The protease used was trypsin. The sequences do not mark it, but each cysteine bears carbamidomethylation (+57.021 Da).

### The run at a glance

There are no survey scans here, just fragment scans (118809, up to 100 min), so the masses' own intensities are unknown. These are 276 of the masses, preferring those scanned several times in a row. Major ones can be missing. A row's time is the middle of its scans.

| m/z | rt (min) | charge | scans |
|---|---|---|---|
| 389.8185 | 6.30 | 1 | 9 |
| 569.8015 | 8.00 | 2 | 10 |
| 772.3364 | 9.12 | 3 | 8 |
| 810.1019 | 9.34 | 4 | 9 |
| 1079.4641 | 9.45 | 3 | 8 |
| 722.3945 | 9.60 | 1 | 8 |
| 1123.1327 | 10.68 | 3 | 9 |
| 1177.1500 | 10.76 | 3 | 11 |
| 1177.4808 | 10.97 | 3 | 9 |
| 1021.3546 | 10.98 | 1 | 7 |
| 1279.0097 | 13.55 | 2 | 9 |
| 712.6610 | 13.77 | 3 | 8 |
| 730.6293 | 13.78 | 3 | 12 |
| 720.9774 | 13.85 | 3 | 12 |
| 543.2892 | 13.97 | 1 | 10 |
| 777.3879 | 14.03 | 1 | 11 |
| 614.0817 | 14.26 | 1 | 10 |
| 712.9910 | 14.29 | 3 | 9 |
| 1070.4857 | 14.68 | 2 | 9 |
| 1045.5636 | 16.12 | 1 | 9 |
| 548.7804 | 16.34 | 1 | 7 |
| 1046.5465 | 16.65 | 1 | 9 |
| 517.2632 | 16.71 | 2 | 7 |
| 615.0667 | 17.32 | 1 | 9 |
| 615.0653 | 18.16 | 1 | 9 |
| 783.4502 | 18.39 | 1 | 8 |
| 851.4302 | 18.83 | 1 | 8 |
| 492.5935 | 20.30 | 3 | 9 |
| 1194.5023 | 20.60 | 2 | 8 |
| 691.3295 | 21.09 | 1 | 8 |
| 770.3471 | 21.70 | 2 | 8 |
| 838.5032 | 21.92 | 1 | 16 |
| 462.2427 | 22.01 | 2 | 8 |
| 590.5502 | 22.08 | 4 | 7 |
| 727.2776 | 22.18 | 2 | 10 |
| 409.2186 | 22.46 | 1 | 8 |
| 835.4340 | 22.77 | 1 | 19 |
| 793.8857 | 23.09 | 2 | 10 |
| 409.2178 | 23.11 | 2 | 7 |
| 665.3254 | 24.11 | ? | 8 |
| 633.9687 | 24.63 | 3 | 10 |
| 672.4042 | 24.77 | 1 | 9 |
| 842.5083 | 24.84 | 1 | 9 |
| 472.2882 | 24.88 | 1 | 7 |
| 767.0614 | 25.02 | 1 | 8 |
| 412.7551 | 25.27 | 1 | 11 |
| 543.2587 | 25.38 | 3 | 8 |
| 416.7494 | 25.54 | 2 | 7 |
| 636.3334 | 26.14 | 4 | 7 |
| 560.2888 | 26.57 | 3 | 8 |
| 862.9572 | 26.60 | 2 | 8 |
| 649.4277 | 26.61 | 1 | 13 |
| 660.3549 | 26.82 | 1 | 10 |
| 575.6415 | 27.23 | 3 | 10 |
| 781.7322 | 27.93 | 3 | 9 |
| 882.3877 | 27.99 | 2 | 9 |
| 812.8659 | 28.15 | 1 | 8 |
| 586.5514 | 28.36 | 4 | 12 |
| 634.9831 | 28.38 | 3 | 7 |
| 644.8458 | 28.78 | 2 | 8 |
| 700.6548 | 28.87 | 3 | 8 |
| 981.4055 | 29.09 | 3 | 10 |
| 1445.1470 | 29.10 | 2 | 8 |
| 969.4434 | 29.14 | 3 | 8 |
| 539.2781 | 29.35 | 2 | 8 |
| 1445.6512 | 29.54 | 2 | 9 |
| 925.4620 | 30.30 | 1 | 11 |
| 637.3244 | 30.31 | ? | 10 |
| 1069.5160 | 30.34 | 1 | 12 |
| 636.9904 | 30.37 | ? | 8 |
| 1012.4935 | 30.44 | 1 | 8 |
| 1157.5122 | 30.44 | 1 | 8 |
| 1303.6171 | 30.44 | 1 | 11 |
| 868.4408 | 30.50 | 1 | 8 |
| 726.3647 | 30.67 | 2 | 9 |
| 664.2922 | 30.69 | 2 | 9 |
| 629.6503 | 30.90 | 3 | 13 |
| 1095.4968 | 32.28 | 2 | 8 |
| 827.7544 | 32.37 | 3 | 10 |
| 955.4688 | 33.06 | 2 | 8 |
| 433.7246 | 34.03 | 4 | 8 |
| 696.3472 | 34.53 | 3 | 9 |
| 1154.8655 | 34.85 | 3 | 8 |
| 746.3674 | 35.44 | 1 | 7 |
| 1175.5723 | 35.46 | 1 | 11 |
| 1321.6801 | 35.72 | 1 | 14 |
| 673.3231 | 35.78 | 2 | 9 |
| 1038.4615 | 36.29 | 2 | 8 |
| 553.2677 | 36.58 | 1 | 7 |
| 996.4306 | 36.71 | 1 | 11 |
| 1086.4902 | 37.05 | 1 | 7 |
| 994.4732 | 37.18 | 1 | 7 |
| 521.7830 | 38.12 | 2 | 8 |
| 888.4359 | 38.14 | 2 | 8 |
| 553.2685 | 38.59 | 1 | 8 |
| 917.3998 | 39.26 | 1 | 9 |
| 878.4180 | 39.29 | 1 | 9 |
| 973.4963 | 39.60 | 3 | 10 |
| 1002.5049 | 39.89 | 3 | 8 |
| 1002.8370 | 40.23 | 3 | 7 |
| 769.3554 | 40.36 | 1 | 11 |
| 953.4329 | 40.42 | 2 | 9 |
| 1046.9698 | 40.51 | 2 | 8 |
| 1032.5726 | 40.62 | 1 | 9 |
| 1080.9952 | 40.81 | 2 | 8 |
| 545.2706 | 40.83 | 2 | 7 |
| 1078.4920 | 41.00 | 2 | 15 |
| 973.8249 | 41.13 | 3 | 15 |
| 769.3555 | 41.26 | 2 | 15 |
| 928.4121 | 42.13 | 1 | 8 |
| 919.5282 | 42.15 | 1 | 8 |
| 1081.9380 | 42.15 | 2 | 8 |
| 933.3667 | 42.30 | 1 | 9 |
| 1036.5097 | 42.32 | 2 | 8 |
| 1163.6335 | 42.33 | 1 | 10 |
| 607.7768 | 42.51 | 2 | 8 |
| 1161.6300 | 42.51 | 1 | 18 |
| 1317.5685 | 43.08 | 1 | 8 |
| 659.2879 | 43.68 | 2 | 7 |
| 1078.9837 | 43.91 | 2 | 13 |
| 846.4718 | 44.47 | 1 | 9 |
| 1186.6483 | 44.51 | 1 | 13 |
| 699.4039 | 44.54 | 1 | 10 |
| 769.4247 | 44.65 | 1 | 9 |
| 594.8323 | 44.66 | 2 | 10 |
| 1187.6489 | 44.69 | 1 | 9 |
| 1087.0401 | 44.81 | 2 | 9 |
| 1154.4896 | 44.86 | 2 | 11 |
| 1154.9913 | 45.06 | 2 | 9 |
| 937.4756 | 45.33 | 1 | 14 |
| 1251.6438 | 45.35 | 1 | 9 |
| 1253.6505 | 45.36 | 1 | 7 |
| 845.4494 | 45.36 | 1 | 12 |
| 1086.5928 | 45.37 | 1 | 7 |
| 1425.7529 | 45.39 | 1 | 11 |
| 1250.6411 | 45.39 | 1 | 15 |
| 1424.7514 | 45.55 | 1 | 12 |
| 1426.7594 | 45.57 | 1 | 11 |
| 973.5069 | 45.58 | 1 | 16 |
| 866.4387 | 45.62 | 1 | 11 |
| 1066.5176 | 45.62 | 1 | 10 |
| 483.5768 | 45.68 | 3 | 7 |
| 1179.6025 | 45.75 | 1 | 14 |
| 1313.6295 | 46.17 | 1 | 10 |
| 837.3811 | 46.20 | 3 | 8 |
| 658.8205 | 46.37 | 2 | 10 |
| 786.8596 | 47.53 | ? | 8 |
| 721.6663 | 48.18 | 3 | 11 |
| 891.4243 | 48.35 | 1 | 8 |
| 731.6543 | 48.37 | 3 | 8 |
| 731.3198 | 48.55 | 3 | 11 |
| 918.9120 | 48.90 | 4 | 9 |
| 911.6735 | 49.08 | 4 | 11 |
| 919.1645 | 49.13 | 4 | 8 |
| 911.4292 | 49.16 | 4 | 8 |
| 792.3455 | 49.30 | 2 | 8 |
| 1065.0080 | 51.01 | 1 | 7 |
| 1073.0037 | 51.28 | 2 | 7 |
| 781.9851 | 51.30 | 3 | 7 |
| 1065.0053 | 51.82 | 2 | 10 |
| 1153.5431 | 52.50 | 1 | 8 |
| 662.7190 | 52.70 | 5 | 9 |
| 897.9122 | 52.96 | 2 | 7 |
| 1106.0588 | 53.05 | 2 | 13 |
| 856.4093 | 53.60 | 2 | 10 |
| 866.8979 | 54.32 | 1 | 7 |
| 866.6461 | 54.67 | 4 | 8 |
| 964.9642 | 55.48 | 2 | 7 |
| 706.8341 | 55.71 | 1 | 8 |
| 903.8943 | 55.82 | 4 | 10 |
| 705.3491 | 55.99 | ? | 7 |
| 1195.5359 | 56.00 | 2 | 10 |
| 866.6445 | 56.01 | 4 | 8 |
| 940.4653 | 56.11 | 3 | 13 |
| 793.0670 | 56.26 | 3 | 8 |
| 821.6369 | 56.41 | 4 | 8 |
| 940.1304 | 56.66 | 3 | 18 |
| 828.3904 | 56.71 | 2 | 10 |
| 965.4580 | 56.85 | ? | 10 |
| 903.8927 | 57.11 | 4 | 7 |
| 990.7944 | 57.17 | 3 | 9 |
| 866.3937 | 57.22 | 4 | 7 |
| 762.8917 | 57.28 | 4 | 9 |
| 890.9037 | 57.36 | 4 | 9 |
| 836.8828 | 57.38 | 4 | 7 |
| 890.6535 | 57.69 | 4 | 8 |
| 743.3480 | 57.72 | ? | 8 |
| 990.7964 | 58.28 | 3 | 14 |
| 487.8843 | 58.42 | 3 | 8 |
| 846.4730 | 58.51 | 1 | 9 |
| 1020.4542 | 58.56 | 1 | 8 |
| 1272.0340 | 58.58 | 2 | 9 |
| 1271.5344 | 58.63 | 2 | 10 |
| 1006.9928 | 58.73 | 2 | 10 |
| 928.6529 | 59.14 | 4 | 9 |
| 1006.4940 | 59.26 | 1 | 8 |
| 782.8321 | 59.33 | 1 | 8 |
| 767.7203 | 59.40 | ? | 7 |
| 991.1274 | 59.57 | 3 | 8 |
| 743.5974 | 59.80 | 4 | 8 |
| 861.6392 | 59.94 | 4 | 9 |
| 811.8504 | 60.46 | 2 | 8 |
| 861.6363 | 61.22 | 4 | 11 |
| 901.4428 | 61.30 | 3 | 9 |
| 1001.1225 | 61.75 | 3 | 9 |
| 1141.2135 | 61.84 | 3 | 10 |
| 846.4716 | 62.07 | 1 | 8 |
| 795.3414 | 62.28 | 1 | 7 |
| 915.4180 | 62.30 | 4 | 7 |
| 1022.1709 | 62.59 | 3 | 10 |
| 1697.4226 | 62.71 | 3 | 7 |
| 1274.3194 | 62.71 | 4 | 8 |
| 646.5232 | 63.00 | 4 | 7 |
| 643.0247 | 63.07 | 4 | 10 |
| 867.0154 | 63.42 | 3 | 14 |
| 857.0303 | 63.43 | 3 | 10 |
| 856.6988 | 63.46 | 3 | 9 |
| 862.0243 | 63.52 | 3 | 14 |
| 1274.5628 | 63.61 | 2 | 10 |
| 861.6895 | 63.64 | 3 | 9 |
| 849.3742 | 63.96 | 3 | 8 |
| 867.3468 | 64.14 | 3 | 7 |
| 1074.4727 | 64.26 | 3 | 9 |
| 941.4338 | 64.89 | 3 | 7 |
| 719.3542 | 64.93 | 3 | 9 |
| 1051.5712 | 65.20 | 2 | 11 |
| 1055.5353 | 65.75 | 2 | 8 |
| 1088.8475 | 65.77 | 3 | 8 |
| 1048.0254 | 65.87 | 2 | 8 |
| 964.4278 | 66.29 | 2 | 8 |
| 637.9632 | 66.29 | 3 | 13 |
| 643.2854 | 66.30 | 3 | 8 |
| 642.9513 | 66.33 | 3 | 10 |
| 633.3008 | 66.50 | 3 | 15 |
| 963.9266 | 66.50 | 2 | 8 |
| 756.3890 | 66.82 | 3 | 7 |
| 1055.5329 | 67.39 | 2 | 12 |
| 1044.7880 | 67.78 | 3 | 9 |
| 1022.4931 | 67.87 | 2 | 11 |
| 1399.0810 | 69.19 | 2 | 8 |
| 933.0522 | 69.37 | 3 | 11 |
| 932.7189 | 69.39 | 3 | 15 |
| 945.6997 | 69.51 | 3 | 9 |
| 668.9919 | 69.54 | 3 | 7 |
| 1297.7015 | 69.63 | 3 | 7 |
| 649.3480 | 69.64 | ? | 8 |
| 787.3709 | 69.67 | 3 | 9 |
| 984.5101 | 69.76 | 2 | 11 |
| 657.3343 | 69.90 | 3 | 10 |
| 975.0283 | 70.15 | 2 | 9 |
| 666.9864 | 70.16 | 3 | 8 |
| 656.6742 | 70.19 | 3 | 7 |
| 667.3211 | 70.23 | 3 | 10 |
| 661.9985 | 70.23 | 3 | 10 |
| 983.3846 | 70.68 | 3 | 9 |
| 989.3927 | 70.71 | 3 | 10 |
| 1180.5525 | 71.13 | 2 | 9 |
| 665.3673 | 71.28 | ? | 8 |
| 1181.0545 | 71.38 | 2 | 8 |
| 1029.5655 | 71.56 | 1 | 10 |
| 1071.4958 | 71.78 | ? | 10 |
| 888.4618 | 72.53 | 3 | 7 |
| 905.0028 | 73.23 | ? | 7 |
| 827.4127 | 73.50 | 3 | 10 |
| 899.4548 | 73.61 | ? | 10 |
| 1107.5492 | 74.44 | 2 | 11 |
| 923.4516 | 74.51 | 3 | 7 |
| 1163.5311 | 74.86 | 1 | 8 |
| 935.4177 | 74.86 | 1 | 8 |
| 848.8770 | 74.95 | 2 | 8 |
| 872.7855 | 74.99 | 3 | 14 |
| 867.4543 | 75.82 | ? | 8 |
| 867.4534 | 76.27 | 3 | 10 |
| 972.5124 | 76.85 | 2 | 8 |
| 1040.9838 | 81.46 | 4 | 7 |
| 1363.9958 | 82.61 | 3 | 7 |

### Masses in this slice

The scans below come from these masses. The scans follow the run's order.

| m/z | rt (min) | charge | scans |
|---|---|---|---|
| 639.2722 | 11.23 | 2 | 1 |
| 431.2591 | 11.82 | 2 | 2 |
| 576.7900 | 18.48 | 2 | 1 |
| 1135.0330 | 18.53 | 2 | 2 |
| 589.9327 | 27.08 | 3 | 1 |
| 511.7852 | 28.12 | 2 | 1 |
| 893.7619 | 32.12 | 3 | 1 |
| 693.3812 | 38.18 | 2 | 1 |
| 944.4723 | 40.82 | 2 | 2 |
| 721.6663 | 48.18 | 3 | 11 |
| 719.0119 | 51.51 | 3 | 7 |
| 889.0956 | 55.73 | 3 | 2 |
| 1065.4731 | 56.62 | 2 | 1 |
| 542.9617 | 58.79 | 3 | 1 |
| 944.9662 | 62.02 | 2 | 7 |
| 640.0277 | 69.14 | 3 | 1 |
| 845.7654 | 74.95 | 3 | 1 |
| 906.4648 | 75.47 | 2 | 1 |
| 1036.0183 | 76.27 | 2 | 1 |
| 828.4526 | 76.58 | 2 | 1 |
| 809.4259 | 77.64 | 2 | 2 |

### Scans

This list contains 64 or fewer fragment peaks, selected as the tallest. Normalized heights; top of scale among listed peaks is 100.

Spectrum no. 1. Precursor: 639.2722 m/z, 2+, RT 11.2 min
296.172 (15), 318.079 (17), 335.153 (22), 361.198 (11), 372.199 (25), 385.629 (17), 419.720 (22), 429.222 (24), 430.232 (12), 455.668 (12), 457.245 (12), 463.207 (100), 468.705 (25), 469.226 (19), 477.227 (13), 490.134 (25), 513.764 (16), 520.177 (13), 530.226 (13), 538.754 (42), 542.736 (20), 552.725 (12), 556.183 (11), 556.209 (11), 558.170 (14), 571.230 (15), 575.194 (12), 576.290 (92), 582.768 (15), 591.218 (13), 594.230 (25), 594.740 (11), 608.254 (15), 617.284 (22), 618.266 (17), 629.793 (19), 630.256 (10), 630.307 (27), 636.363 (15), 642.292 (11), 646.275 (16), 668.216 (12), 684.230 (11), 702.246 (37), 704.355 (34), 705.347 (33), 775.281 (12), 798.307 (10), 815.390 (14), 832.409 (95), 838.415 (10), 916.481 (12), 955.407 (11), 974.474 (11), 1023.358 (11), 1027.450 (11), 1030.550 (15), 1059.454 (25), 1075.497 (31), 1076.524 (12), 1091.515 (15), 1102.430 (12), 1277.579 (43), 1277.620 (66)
Ranking:
  (ac)-CDQQQIQCR, 0.99
Annotated peaks:
335.153: y2
463.207: y3
576.290: y4
704.355: y5
832.409: y6
1075.497: y8
318.079: b2
702.246: b5
815.390: y6-NH3
556.183: b4-H2O
684.230: b5-H2O
798.307: b6-NH3
630.256: parent-H2O(2+)

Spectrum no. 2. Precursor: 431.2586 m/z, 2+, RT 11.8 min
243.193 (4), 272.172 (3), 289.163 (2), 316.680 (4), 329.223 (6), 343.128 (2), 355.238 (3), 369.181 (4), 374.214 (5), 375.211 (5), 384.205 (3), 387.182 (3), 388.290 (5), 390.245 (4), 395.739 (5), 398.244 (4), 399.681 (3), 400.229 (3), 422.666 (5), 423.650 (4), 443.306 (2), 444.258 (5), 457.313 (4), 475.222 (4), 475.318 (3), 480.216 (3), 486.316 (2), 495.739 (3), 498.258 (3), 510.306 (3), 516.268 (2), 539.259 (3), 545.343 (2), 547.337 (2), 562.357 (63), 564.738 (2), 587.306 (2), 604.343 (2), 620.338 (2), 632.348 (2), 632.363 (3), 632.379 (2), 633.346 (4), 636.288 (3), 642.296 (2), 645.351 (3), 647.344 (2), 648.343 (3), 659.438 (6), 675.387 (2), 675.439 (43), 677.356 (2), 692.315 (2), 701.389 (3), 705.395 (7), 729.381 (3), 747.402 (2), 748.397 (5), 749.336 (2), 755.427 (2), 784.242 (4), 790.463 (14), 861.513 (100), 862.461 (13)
Ranking:
  ADLSSLKK, 0.99
Annotated peaks:
388.290: y3
475.318: y4
562.357: y5
675.439: y6
790.463: y7
395.739: y7(2+)
387.182: b4
587.306: b6
457.313: y4-H2O
329.223: y6-H2O(2+)
369.181: b4-H2O

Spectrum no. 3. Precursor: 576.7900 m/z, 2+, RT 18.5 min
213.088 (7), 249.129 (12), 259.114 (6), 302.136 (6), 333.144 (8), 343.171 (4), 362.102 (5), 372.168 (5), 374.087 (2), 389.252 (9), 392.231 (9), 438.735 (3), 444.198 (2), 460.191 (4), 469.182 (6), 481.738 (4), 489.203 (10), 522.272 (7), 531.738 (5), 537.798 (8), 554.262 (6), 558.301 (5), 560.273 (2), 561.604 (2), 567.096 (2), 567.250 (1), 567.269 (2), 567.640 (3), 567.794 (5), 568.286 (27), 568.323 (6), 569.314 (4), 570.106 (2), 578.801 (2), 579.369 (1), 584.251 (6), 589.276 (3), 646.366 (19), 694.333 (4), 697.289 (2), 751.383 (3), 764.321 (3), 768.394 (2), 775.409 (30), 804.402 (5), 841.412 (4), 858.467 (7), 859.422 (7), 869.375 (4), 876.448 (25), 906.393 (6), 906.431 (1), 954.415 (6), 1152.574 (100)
Ranking:
  EFTEAWNKK, 0.95
Annotated peaks:
389.252: y3
646.366: y5
775.409: y6
876.448: y7
438.735: y7(2+)
764.321: b6
558.301: y4-NH3
859.422: y7-NH3
489.203: b4-H2O
1152.574: parent
302.136: internal TEA
372.168: internal AWN

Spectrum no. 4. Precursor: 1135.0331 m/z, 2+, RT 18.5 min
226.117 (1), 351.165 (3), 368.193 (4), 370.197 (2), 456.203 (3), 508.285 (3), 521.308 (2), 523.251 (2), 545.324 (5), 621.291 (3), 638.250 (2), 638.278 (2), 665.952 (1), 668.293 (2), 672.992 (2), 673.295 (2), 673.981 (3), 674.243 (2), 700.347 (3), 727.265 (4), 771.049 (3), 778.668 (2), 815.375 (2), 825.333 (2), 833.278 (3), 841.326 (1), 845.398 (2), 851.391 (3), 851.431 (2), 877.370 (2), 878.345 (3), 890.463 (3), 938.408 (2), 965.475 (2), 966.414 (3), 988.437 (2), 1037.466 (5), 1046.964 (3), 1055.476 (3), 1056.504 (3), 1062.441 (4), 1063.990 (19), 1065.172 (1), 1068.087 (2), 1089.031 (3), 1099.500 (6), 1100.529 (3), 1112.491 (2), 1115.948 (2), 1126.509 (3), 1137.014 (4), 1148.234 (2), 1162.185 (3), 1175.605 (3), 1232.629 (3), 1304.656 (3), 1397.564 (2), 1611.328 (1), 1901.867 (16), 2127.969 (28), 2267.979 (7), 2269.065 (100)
Ranking:
  AAPQPAEDADAGPSTSGGGSGVIEK, 0.90
Annotated peaks:
545.324: y5
890.463: y10
1175.605: y13
1232.629: y14
1901.867: y21
1063.990: y23(2+)
1099.500: y24(2+)
368.193: b4
851.391: b9
966.414: b10
1037.466: b11
1055.476: y23-NH3(2+)
351.165: b4-NH3
1126.509: parent-NH3(2+)
2269.065: parent
226.117: internal AGP
523.251: internal PQPAE
638.278: internal PQPAED

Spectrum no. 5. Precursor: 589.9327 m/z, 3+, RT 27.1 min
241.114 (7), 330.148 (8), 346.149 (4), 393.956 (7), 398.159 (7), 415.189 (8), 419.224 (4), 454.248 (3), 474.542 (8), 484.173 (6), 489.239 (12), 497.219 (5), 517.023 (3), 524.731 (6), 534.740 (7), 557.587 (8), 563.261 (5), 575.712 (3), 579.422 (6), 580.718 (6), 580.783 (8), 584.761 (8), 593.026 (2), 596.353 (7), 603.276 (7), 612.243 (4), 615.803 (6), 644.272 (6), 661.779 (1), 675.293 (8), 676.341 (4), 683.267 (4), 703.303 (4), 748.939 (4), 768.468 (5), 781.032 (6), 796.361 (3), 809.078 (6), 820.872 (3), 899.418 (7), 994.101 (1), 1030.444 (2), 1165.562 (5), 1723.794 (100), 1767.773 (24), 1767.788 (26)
Ranking:
  SFGRDMELEHFDER, 0.60
  other, 0.40
Annotated peaks:
703.303: y5
603.276: y9(2+)
563.261: b5
675.293: b11(2+)
524.731: b9-NH3(2+)
1767.773: parent

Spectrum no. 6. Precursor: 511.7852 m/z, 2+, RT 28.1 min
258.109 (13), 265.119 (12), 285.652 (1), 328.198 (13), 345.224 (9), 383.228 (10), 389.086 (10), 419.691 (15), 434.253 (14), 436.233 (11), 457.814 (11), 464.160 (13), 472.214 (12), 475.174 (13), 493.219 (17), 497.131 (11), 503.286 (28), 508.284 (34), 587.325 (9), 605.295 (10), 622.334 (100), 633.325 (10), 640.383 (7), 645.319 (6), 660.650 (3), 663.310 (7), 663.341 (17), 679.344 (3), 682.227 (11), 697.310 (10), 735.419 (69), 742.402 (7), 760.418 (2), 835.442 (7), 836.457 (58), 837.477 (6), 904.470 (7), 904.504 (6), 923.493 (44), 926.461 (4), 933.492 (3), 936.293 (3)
Ranking:
  VSTINYLGR, 0.99
Annotated peaks:
345.224: y3
508.284: y4
622.334: y5
735.419: y6
836.457: y7
923.493: y8
328.198: y3-NH3
605.295: y5-NH3
383.228: b4-H2O

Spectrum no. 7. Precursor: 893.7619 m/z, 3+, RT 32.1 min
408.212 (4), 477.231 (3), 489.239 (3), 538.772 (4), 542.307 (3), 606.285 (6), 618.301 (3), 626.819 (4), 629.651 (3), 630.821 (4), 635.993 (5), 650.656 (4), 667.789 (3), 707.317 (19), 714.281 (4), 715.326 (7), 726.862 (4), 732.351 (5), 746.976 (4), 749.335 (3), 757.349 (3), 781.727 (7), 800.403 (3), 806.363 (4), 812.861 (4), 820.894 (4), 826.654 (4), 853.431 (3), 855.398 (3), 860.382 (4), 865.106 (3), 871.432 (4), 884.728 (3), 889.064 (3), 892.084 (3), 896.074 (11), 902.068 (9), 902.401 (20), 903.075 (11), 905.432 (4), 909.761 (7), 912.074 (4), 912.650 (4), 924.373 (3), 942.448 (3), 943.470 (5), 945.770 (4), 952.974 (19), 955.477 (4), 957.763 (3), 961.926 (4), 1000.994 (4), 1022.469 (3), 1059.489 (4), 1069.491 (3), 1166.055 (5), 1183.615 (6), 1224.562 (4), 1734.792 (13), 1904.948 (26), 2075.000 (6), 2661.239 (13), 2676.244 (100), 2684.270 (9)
Ranking:
  VQWKVDN(deam)ALQSGNSQESVTEQDSK selected as M+1, 0.60
  VQWKVDN(deam)ALQSGN(deam)SQESVTEQDSK, 0.05
  other, 0.35
Annotated peaks (first sequence):
477.231: y4
606.285: y5
707.317: y6
1022.469: y9
961.926: y18(2+)
542.307: b4
871.432: b7
1183.615: b10
667.789: y12-NH3(2+)
860.382: y16-NH3(2+)
853.431: b7-H2O
626.819: b11-H2O(2+)

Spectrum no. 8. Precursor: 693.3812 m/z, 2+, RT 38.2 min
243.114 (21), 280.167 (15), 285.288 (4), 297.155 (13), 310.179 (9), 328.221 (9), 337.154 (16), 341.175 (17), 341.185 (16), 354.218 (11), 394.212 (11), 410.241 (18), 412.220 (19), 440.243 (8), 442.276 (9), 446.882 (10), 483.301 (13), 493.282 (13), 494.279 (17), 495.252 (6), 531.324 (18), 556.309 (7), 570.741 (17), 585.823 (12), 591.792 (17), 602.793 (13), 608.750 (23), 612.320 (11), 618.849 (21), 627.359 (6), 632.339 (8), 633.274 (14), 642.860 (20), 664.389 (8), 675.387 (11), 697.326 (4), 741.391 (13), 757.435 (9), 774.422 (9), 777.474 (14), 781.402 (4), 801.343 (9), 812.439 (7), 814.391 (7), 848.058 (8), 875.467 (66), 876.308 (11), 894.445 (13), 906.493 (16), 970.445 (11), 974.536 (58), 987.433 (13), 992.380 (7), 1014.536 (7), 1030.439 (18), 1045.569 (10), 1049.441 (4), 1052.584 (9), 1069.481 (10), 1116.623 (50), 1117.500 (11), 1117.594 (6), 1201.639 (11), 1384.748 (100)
Ranking:
  TPAAAVTFANAPVR, 0.99
Annotated peaks:
442.276: y4
627.359: y6
774.422: y7
875.467: y8
974.536: y9
1045.569: y10
1116.623: y11
642.860: y13(2+)
341.185: b4
412.220: b5
354.218: y3-NH3
585.823: y12-NH3(2+)
394.212: b5-H2O
493.282: b6-H2O
741.391: b8-H2O
812.439: b9-H2O
410.241: internal PAAAV

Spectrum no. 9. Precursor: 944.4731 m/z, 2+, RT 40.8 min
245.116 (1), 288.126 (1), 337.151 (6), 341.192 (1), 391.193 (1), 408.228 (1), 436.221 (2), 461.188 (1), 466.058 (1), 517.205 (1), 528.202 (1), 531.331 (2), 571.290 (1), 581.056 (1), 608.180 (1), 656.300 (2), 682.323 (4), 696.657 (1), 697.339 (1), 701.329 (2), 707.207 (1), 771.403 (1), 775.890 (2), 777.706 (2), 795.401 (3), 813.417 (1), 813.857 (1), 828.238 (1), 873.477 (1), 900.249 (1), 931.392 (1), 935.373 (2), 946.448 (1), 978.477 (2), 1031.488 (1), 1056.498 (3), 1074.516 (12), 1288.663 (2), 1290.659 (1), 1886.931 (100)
Ranking:
  KWEQQLQEEQEQKR selected as M+1, 0.55
  other, 0.45
Annotated peaks:
946.448: y7
1074.516: y8
813.417: b6
1056.498: y8-H2O
682.323: b5-H2O
795.401: b6-H2O
1886.931: parent

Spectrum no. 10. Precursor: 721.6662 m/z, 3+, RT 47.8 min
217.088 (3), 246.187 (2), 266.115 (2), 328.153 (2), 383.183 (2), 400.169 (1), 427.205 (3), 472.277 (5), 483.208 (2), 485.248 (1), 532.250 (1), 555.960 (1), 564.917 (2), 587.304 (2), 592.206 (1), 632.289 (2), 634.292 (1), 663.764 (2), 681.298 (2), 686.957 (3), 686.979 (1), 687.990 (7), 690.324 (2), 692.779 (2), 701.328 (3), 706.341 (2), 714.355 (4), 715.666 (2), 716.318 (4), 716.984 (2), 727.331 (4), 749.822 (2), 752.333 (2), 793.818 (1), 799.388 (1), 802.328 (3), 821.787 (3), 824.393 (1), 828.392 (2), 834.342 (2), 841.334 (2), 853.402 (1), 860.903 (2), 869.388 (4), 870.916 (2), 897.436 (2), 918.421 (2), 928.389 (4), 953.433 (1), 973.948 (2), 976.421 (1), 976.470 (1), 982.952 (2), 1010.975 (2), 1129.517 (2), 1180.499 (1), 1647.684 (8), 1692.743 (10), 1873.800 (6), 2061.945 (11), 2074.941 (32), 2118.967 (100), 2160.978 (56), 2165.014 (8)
Ranking:
  TPEVTCVVVDVSHEDPEVK + an aluminium ion in place of three protons (+23.958 Da) (site open), 0.40
  other, 0.60
Annotated peaks:
472.277: y4
587.304: y5
853.402: y7
427.205: y7(2+)
918.421: y16(2+)
982.952: y17(2+)
2061.945: y18
328.153: b3
973.948: y17-H2O(2+)
715.666: parent-H2O(3+)

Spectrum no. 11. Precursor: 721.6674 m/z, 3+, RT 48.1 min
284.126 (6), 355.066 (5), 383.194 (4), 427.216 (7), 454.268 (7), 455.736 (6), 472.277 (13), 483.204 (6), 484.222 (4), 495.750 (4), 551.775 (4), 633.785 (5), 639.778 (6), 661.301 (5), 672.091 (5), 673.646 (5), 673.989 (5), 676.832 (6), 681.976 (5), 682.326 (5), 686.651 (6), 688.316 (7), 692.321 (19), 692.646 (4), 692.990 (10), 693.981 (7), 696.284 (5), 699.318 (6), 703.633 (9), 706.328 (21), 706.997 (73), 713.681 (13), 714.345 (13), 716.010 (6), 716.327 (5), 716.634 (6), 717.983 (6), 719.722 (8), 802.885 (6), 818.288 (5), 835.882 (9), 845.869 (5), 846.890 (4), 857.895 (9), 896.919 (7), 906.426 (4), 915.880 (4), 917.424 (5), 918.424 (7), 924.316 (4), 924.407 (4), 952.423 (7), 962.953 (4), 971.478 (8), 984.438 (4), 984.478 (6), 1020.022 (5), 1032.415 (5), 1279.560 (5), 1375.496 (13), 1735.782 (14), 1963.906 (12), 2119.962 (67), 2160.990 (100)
Ranking:
  TPEVTCVVVDVSHEDPEVK plus an aluminium ion in place of three protons (+23.958 Da), site not determined, 0.40
  other, 0.60
Annotated peaks:
472.277: y4
918.424: y16(2+)
427.216: b4
454.268: y4-H2O

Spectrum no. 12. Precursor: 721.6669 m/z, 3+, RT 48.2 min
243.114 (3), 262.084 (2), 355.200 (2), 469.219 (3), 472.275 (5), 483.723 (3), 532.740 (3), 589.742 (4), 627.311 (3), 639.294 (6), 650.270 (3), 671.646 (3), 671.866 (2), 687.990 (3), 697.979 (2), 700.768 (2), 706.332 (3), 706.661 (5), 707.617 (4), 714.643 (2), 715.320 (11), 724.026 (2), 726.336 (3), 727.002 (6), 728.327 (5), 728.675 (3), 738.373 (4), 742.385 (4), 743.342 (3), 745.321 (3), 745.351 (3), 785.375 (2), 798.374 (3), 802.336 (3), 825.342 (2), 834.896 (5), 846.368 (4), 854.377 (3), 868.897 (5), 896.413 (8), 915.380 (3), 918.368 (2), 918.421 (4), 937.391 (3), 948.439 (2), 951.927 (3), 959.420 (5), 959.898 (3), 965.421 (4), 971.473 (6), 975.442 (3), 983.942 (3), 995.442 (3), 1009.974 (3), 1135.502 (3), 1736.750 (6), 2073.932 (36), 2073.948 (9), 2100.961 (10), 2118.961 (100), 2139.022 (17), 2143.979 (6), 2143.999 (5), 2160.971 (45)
Ranking:
  TPEVTCVVVDVSHEDPEVK plus an aluminium ion in place of three protons (+23.958 Da), site not determined, 0.30
  other, 0.70
Annotated peaks:
472.275: y4
589.742: y10(2+)
639.294: y11(2+)
1736.750: y15
868.897: y15(2+)
918.421: y16(2+)
687.990: y18(3+)
846.368: b15(2+)
959.420: b17(2+)

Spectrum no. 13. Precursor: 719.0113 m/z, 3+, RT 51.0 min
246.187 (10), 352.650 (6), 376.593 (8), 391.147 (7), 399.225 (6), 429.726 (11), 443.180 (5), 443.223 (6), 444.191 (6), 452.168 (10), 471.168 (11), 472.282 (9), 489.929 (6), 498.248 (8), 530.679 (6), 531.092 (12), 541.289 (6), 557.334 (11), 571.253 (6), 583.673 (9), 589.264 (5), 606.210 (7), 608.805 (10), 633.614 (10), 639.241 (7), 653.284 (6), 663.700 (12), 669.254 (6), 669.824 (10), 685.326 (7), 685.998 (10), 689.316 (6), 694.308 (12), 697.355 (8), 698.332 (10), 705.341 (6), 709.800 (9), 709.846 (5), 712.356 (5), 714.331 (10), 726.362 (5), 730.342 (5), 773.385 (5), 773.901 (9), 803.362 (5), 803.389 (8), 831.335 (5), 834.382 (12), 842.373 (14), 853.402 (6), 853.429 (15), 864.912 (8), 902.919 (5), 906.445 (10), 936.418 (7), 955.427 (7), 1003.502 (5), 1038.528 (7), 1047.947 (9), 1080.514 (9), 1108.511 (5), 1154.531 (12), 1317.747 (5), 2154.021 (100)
Ranking:
  TP(ox)EVTCVVVDVSHEDPEVK, 0.35
  other, 0.65
Annotated peaks:
472.282: y4
853.402: y7
1154.531: y10
726.362: y13(2+)
906.445: y16(2+)
685.326: y18(3+)
803.362: b7
842.373: b15(2+)
955.427: b17(2+)
698.332: y6-H2O

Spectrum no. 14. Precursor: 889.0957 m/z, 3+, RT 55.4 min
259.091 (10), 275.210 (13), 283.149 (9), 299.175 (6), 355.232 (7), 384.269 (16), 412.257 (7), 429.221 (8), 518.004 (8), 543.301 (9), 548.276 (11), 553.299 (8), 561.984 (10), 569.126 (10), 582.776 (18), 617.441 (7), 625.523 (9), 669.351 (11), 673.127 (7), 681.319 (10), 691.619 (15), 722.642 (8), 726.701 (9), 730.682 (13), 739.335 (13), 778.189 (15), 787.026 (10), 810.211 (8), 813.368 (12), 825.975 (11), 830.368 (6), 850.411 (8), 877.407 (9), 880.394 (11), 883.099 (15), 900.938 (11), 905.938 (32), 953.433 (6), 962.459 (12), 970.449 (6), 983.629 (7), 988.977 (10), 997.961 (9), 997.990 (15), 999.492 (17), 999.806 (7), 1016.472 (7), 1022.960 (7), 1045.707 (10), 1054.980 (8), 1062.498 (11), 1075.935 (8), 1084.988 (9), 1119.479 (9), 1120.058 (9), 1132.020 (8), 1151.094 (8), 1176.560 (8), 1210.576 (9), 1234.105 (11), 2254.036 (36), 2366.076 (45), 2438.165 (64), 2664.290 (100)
Ranking:
  VQALEEAN(deam)NDLENKIQDWYDKK selected as M+1, 0.90
Annotated peaks:
275.210: y2
553.299: y4
548.276: y8(2+)
669.351: y10(2+)
962.459: y15(2+)
997.990: y16(2+)
1062.498: y17(2+)
2366.076: y19
299.175: b3
412.257: b4
970.449: b9
905.938: b16(2+)
988.977: y16-H2O(2+)
1210.576: y20-NH3(2+)
953.433: b9-NH3
883.099: parent-NH3(3+)
2664.290: parent

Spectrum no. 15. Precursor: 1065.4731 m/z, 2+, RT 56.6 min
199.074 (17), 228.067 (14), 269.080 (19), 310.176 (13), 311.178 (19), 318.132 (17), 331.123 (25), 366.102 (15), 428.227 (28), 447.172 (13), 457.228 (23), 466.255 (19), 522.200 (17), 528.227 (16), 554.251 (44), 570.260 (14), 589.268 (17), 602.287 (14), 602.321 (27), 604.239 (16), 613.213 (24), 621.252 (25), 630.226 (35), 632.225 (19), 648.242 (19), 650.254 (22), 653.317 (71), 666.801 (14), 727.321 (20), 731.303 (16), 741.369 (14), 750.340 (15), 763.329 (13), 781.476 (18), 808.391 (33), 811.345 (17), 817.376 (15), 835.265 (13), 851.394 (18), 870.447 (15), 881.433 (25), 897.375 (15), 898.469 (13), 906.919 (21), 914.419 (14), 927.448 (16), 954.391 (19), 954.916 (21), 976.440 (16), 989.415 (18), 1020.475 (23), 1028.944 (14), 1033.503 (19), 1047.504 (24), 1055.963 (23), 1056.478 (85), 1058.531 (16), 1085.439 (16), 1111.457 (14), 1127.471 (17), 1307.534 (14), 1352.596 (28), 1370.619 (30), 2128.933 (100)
Ranking:
  TSQ(deam)NSELNNMQDLVEDYK selected as M+1, 0.40
  other, 0.60
Annotated peaks:
310.176: y2
554.251: y4
653.317: y5
881.433: y7
318.132: b3
648.242: b6
989.415: b9
630.226: b6-H2O
1055.963: parent-H2O(2+)
1056.478: parent-NH3(2+)
2128.933: parent
457.228: internal DLVE

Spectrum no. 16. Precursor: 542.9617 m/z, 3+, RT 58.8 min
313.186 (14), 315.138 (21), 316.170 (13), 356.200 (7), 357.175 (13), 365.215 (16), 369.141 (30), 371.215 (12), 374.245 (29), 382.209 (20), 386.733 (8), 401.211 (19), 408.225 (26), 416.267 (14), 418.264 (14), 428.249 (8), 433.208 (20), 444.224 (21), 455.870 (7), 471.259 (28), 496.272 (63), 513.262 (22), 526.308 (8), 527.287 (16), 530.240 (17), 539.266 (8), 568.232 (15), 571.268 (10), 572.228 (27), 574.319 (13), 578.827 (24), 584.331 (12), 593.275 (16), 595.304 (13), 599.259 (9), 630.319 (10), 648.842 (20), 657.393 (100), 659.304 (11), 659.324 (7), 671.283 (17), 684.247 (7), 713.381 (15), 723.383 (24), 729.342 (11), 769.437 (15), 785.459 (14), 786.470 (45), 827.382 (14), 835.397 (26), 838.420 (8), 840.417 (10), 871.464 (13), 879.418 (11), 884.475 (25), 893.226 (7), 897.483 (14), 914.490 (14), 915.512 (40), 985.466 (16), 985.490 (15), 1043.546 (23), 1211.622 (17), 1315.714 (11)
Ranking:
  AQISALEEQLQQIR, 0.99
Annotated peaks:
416.267: y3
657.393: y5
785.459: y6
914.490: y7
1043.546: y8
578.827: y9(2+)
313.186: b3
471.259: b5
584.331: b6
713.381: b7
1211.622: b11
526.308: y4-H2O
527.287: y4-NH3
897.483: y7-NH3
648.842: y11-H2O(2+)
382.209: b4-H2O

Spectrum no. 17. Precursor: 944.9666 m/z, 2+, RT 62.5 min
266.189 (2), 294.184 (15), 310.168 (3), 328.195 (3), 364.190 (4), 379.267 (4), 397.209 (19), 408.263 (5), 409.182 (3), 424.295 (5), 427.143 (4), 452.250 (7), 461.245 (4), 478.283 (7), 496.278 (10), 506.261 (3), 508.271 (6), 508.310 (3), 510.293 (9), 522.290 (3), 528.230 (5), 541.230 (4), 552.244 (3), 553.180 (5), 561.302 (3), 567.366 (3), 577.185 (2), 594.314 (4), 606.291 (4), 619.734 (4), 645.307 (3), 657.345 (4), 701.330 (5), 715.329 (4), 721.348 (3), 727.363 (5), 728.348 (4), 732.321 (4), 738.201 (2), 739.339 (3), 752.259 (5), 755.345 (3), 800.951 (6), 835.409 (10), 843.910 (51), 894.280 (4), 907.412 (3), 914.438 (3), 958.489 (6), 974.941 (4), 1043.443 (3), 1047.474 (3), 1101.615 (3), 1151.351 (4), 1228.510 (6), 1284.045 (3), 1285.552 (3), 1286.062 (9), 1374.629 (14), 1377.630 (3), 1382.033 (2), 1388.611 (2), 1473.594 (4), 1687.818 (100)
Ranking: not identified

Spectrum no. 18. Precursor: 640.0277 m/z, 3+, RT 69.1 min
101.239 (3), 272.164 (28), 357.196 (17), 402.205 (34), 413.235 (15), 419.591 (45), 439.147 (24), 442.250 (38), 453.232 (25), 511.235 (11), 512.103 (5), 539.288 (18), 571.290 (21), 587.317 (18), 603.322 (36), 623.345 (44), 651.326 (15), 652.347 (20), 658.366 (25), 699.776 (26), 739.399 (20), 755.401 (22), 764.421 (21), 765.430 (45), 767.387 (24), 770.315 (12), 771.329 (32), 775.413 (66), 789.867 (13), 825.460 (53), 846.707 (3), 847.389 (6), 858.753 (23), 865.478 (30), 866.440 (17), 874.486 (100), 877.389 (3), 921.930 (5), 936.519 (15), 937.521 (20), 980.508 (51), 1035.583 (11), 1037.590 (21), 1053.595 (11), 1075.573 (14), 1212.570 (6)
Ranking:
  VAVVEAADKVATLEAYLR, 0.90
Annotated peaks:
764.421: y6
865.478: y7
936.519: y8
1035.583: y9
775.413: y14(2+)
874.486: y16(2+)
755.401: b8
442.250: b9(2+)
1053.595: b11

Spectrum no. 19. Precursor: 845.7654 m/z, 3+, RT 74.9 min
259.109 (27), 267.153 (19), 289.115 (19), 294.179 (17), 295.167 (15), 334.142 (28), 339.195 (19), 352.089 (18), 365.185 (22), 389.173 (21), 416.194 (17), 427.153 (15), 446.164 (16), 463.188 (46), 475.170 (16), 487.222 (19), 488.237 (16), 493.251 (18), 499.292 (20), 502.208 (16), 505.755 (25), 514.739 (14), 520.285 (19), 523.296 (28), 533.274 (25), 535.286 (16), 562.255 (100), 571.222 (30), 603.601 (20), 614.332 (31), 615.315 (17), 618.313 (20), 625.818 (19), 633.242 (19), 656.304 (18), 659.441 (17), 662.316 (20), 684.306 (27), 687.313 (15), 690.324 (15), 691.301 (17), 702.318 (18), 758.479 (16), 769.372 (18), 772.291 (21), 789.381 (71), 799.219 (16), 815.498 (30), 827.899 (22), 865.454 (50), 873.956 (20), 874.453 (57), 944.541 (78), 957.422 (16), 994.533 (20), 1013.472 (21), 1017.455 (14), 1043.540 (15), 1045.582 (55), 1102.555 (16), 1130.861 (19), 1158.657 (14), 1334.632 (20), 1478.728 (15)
Ranking:
  DAFEVQVPSMGESITEGTIANVLK, 0.90
Annotated peaks:
758.479: y7
815.498: y8
944.541: y9
1045.582: y10
523.296: y10(2+)
1158.657: y11
873.956: y17(2+)
334.142: b3
463.188: b4
562.255: b5
789.381: b7
865.454: y17-NH3(2+)

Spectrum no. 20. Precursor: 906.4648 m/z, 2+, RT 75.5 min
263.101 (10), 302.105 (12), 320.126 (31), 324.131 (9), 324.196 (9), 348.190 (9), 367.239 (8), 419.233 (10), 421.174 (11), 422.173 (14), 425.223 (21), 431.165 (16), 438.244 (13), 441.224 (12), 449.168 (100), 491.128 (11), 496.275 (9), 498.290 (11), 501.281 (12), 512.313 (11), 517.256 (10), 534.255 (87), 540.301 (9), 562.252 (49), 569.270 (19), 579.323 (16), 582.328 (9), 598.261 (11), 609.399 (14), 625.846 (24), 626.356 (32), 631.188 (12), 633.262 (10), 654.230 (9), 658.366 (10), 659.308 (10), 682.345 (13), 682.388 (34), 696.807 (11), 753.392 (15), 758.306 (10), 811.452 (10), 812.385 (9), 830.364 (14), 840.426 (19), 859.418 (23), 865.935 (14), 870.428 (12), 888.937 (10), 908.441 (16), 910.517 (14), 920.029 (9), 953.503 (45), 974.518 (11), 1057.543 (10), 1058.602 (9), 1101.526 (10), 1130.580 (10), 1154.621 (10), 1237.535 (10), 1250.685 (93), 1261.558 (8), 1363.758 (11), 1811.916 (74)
Ranking:
  FDGELPSILSALEVQGH, 0.99
Annotated peaks:
569.270: y5
682.345: y6
753.392: y7
840.426: y8
953.503: y9
1250.685: y12
625.846: y12(2+)
1363.758: y13
682.388: y13(2+)
263.101: b2
320.126: b3
449.168: b4
562.252: b5
659.308: b6
859.418: b8
1130.580: b11
324.131: y3-NH3
421.174: a4
534.255: a5
1811.916: parent

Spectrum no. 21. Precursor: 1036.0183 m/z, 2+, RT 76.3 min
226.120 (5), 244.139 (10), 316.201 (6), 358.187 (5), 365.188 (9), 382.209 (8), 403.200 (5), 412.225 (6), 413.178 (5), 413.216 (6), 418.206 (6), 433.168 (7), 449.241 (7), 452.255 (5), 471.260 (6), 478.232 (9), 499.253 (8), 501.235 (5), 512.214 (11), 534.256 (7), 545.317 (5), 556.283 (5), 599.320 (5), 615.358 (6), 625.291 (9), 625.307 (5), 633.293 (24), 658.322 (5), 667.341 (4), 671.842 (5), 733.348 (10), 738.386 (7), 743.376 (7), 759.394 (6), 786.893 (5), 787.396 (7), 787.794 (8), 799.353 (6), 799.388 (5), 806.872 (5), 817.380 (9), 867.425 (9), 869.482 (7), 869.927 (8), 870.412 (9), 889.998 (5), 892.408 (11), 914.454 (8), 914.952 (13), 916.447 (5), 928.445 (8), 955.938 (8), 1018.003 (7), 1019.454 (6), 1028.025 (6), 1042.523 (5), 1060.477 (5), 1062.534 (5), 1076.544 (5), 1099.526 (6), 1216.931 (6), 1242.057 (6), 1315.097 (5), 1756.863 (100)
Ranking:
  ATAAPSPAFVYQELFEMAK, 0.99
Annotated peaks:
478.232: y4
625.307: y5
738.386: y6
867.425: y7
786.893: y13(2+)
1756.863: y15
914.454: y16(2+)
499.253: b6
667.341: b8
1076.544: b11
869.927: y15-H2O(2+)
226.120: b3-H2O
471.260: a6
403.200: internal SPAF
534.256: internal YQEL
599.320: internal PSPAFV
787.396: y13(2+) iso1
914.952: y16(2+) iso1

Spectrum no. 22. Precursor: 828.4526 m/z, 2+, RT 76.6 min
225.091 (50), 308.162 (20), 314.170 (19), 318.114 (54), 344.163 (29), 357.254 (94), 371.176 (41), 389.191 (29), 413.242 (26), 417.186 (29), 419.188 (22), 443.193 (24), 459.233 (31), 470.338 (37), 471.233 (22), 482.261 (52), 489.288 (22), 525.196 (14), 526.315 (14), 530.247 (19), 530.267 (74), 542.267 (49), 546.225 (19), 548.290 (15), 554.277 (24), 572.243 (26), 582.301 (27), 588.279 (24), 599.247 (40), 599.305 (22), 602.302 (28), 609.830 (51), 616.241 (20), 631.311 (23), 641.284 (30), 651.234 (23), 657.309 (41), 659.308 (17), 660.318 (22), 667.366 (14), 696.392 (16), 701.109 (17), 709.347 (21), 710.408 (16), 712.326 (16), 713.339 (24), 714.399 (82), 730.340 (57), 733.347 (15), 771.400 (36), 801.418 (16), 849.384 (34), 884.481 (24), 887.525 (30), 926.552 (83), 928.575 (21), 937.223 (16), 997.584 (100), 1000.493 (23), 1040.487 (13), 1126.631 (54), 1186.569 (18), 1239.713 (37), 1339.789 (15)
Ranking:
  ADMVIEAVIEDIPLK, 0.99
Annotated peaks:
357.254: y3
470.338: y4
714.399: y6
926.552: y8
997.584: y9
1126.631: y10
1239.713: y11
318.114: b3
417.186: b4
530.267: b5
659.308: b6
730.340: b7
1186.569: b11
696.392: y6-H2O
641.284: b6-H2O
712.326: b7-H2O
631.311: a6
314.170: internal IEA
413.242: internal VIEA

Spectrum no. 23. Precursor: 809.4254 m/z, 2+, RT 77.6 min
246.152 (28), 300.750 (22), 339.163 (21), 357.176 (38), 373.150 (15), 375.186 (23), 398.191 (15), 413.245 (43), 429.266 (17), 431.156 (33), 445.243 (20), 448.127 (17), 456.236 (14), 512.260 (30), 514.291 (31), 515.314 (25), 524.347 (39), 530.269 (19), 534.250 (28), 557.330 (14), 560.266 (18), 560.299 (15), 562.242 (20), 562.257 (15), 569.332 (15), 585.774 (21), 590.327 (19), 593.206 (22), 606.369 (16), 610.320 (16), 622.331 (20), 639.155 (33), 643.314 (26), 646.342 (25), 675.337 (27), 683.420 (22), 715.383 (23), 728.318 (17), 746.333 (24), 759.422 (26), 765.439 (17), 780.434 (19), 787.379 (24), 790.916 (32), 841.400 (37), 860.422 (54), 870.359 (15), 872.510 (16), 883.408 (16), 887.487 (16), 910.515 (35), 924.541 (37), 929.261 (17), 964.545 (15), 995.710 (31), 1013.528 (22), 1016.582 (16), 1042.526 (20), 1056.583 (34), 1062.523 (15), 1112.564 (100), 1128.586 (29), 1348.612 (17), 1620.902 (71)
Compared with scan 20, the neutral mass is about 194.08 Da lighter. Recurring here: that scan's b5. Shifted by that mass: scan 20's y5 to 375.186 (y3 here), y8 to 646.342 (y6 here), y9 to 759.422 (y7 here), y12 to 1056.583 (y10 here).
Ranking:
  FDGELPSILSALEVQ, 0.85
  other, 0.15
Annotated peaks:
375.186: y3
646.342: y6
759.422: y7
872.510: y8
1056.583: y10
562.257: b5
746.333: b7
357.176: y3-H2O
431.156: b4-H2O
728.318: b7-H2O
841.400: b8-H2O
1112.564: b11-H2O
534.250: a5

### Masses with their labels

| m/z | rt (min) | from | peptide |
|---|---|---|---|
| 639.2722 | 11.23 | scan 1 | (ac)-CDQQQIQCR |
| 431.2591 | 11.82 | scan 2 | ADLSSLKK |
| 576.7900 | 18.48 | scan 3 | EFTEAWNKK |
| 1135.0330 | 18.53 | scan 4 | AAPQPAEDADAGPSTSGGGSGVIEK |
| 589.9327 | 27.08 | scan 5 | SFGRDMELEHFDER (uncertain) |
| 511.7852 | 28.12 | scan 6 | VSTINYLGR |
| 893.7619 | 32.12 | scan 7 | VQWKVDN(deam)ALQSGNSQESVTEQDSK selected as M+1 (uncertain) |
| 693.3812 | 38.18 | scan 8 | TPAAAVTFANAPVR |
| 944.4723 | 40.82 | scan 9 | KWEQQLQEEQEQKR selected as M+1 (uncertain) |
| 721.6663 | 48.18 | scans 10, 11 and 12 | TPEVTCVVVDVSHEDPEVK with an aluminium ion in place of three protons (+23.958 Da); the site is not settled (only a guess) |
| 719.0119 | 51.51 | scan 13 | TP(ox)EVTCVVVDVSHEDPEVK (only a guess) |
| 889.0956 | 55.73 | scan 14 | VQALEEAN(deam)NDLENKIQDWYDKK selected as M+1 |
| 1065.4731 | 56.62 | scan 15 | TSQ(deam)NSELNNMQDLVEDYK selected as M+1 (only a guess) |
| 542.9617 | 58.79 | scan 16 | AQISALEEQLQQIR |
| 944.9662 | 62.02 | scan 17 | unassigned |
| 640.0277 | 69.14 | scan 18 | VAVVEAADKVATLEAYLR |
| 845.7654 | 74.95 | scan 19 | DAFEVQVPSMGESITEGTIANVLK |
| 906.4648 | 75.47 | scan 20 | FDGELPSILSALEVQGH |
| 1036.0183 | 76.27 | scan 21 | ATAAPSPAFVYQELFEMAK |
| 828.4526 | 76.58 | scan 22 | ADMVIEAVIEDIPLK |
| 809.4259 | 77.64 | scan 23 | FDGELPSILSALEVQ |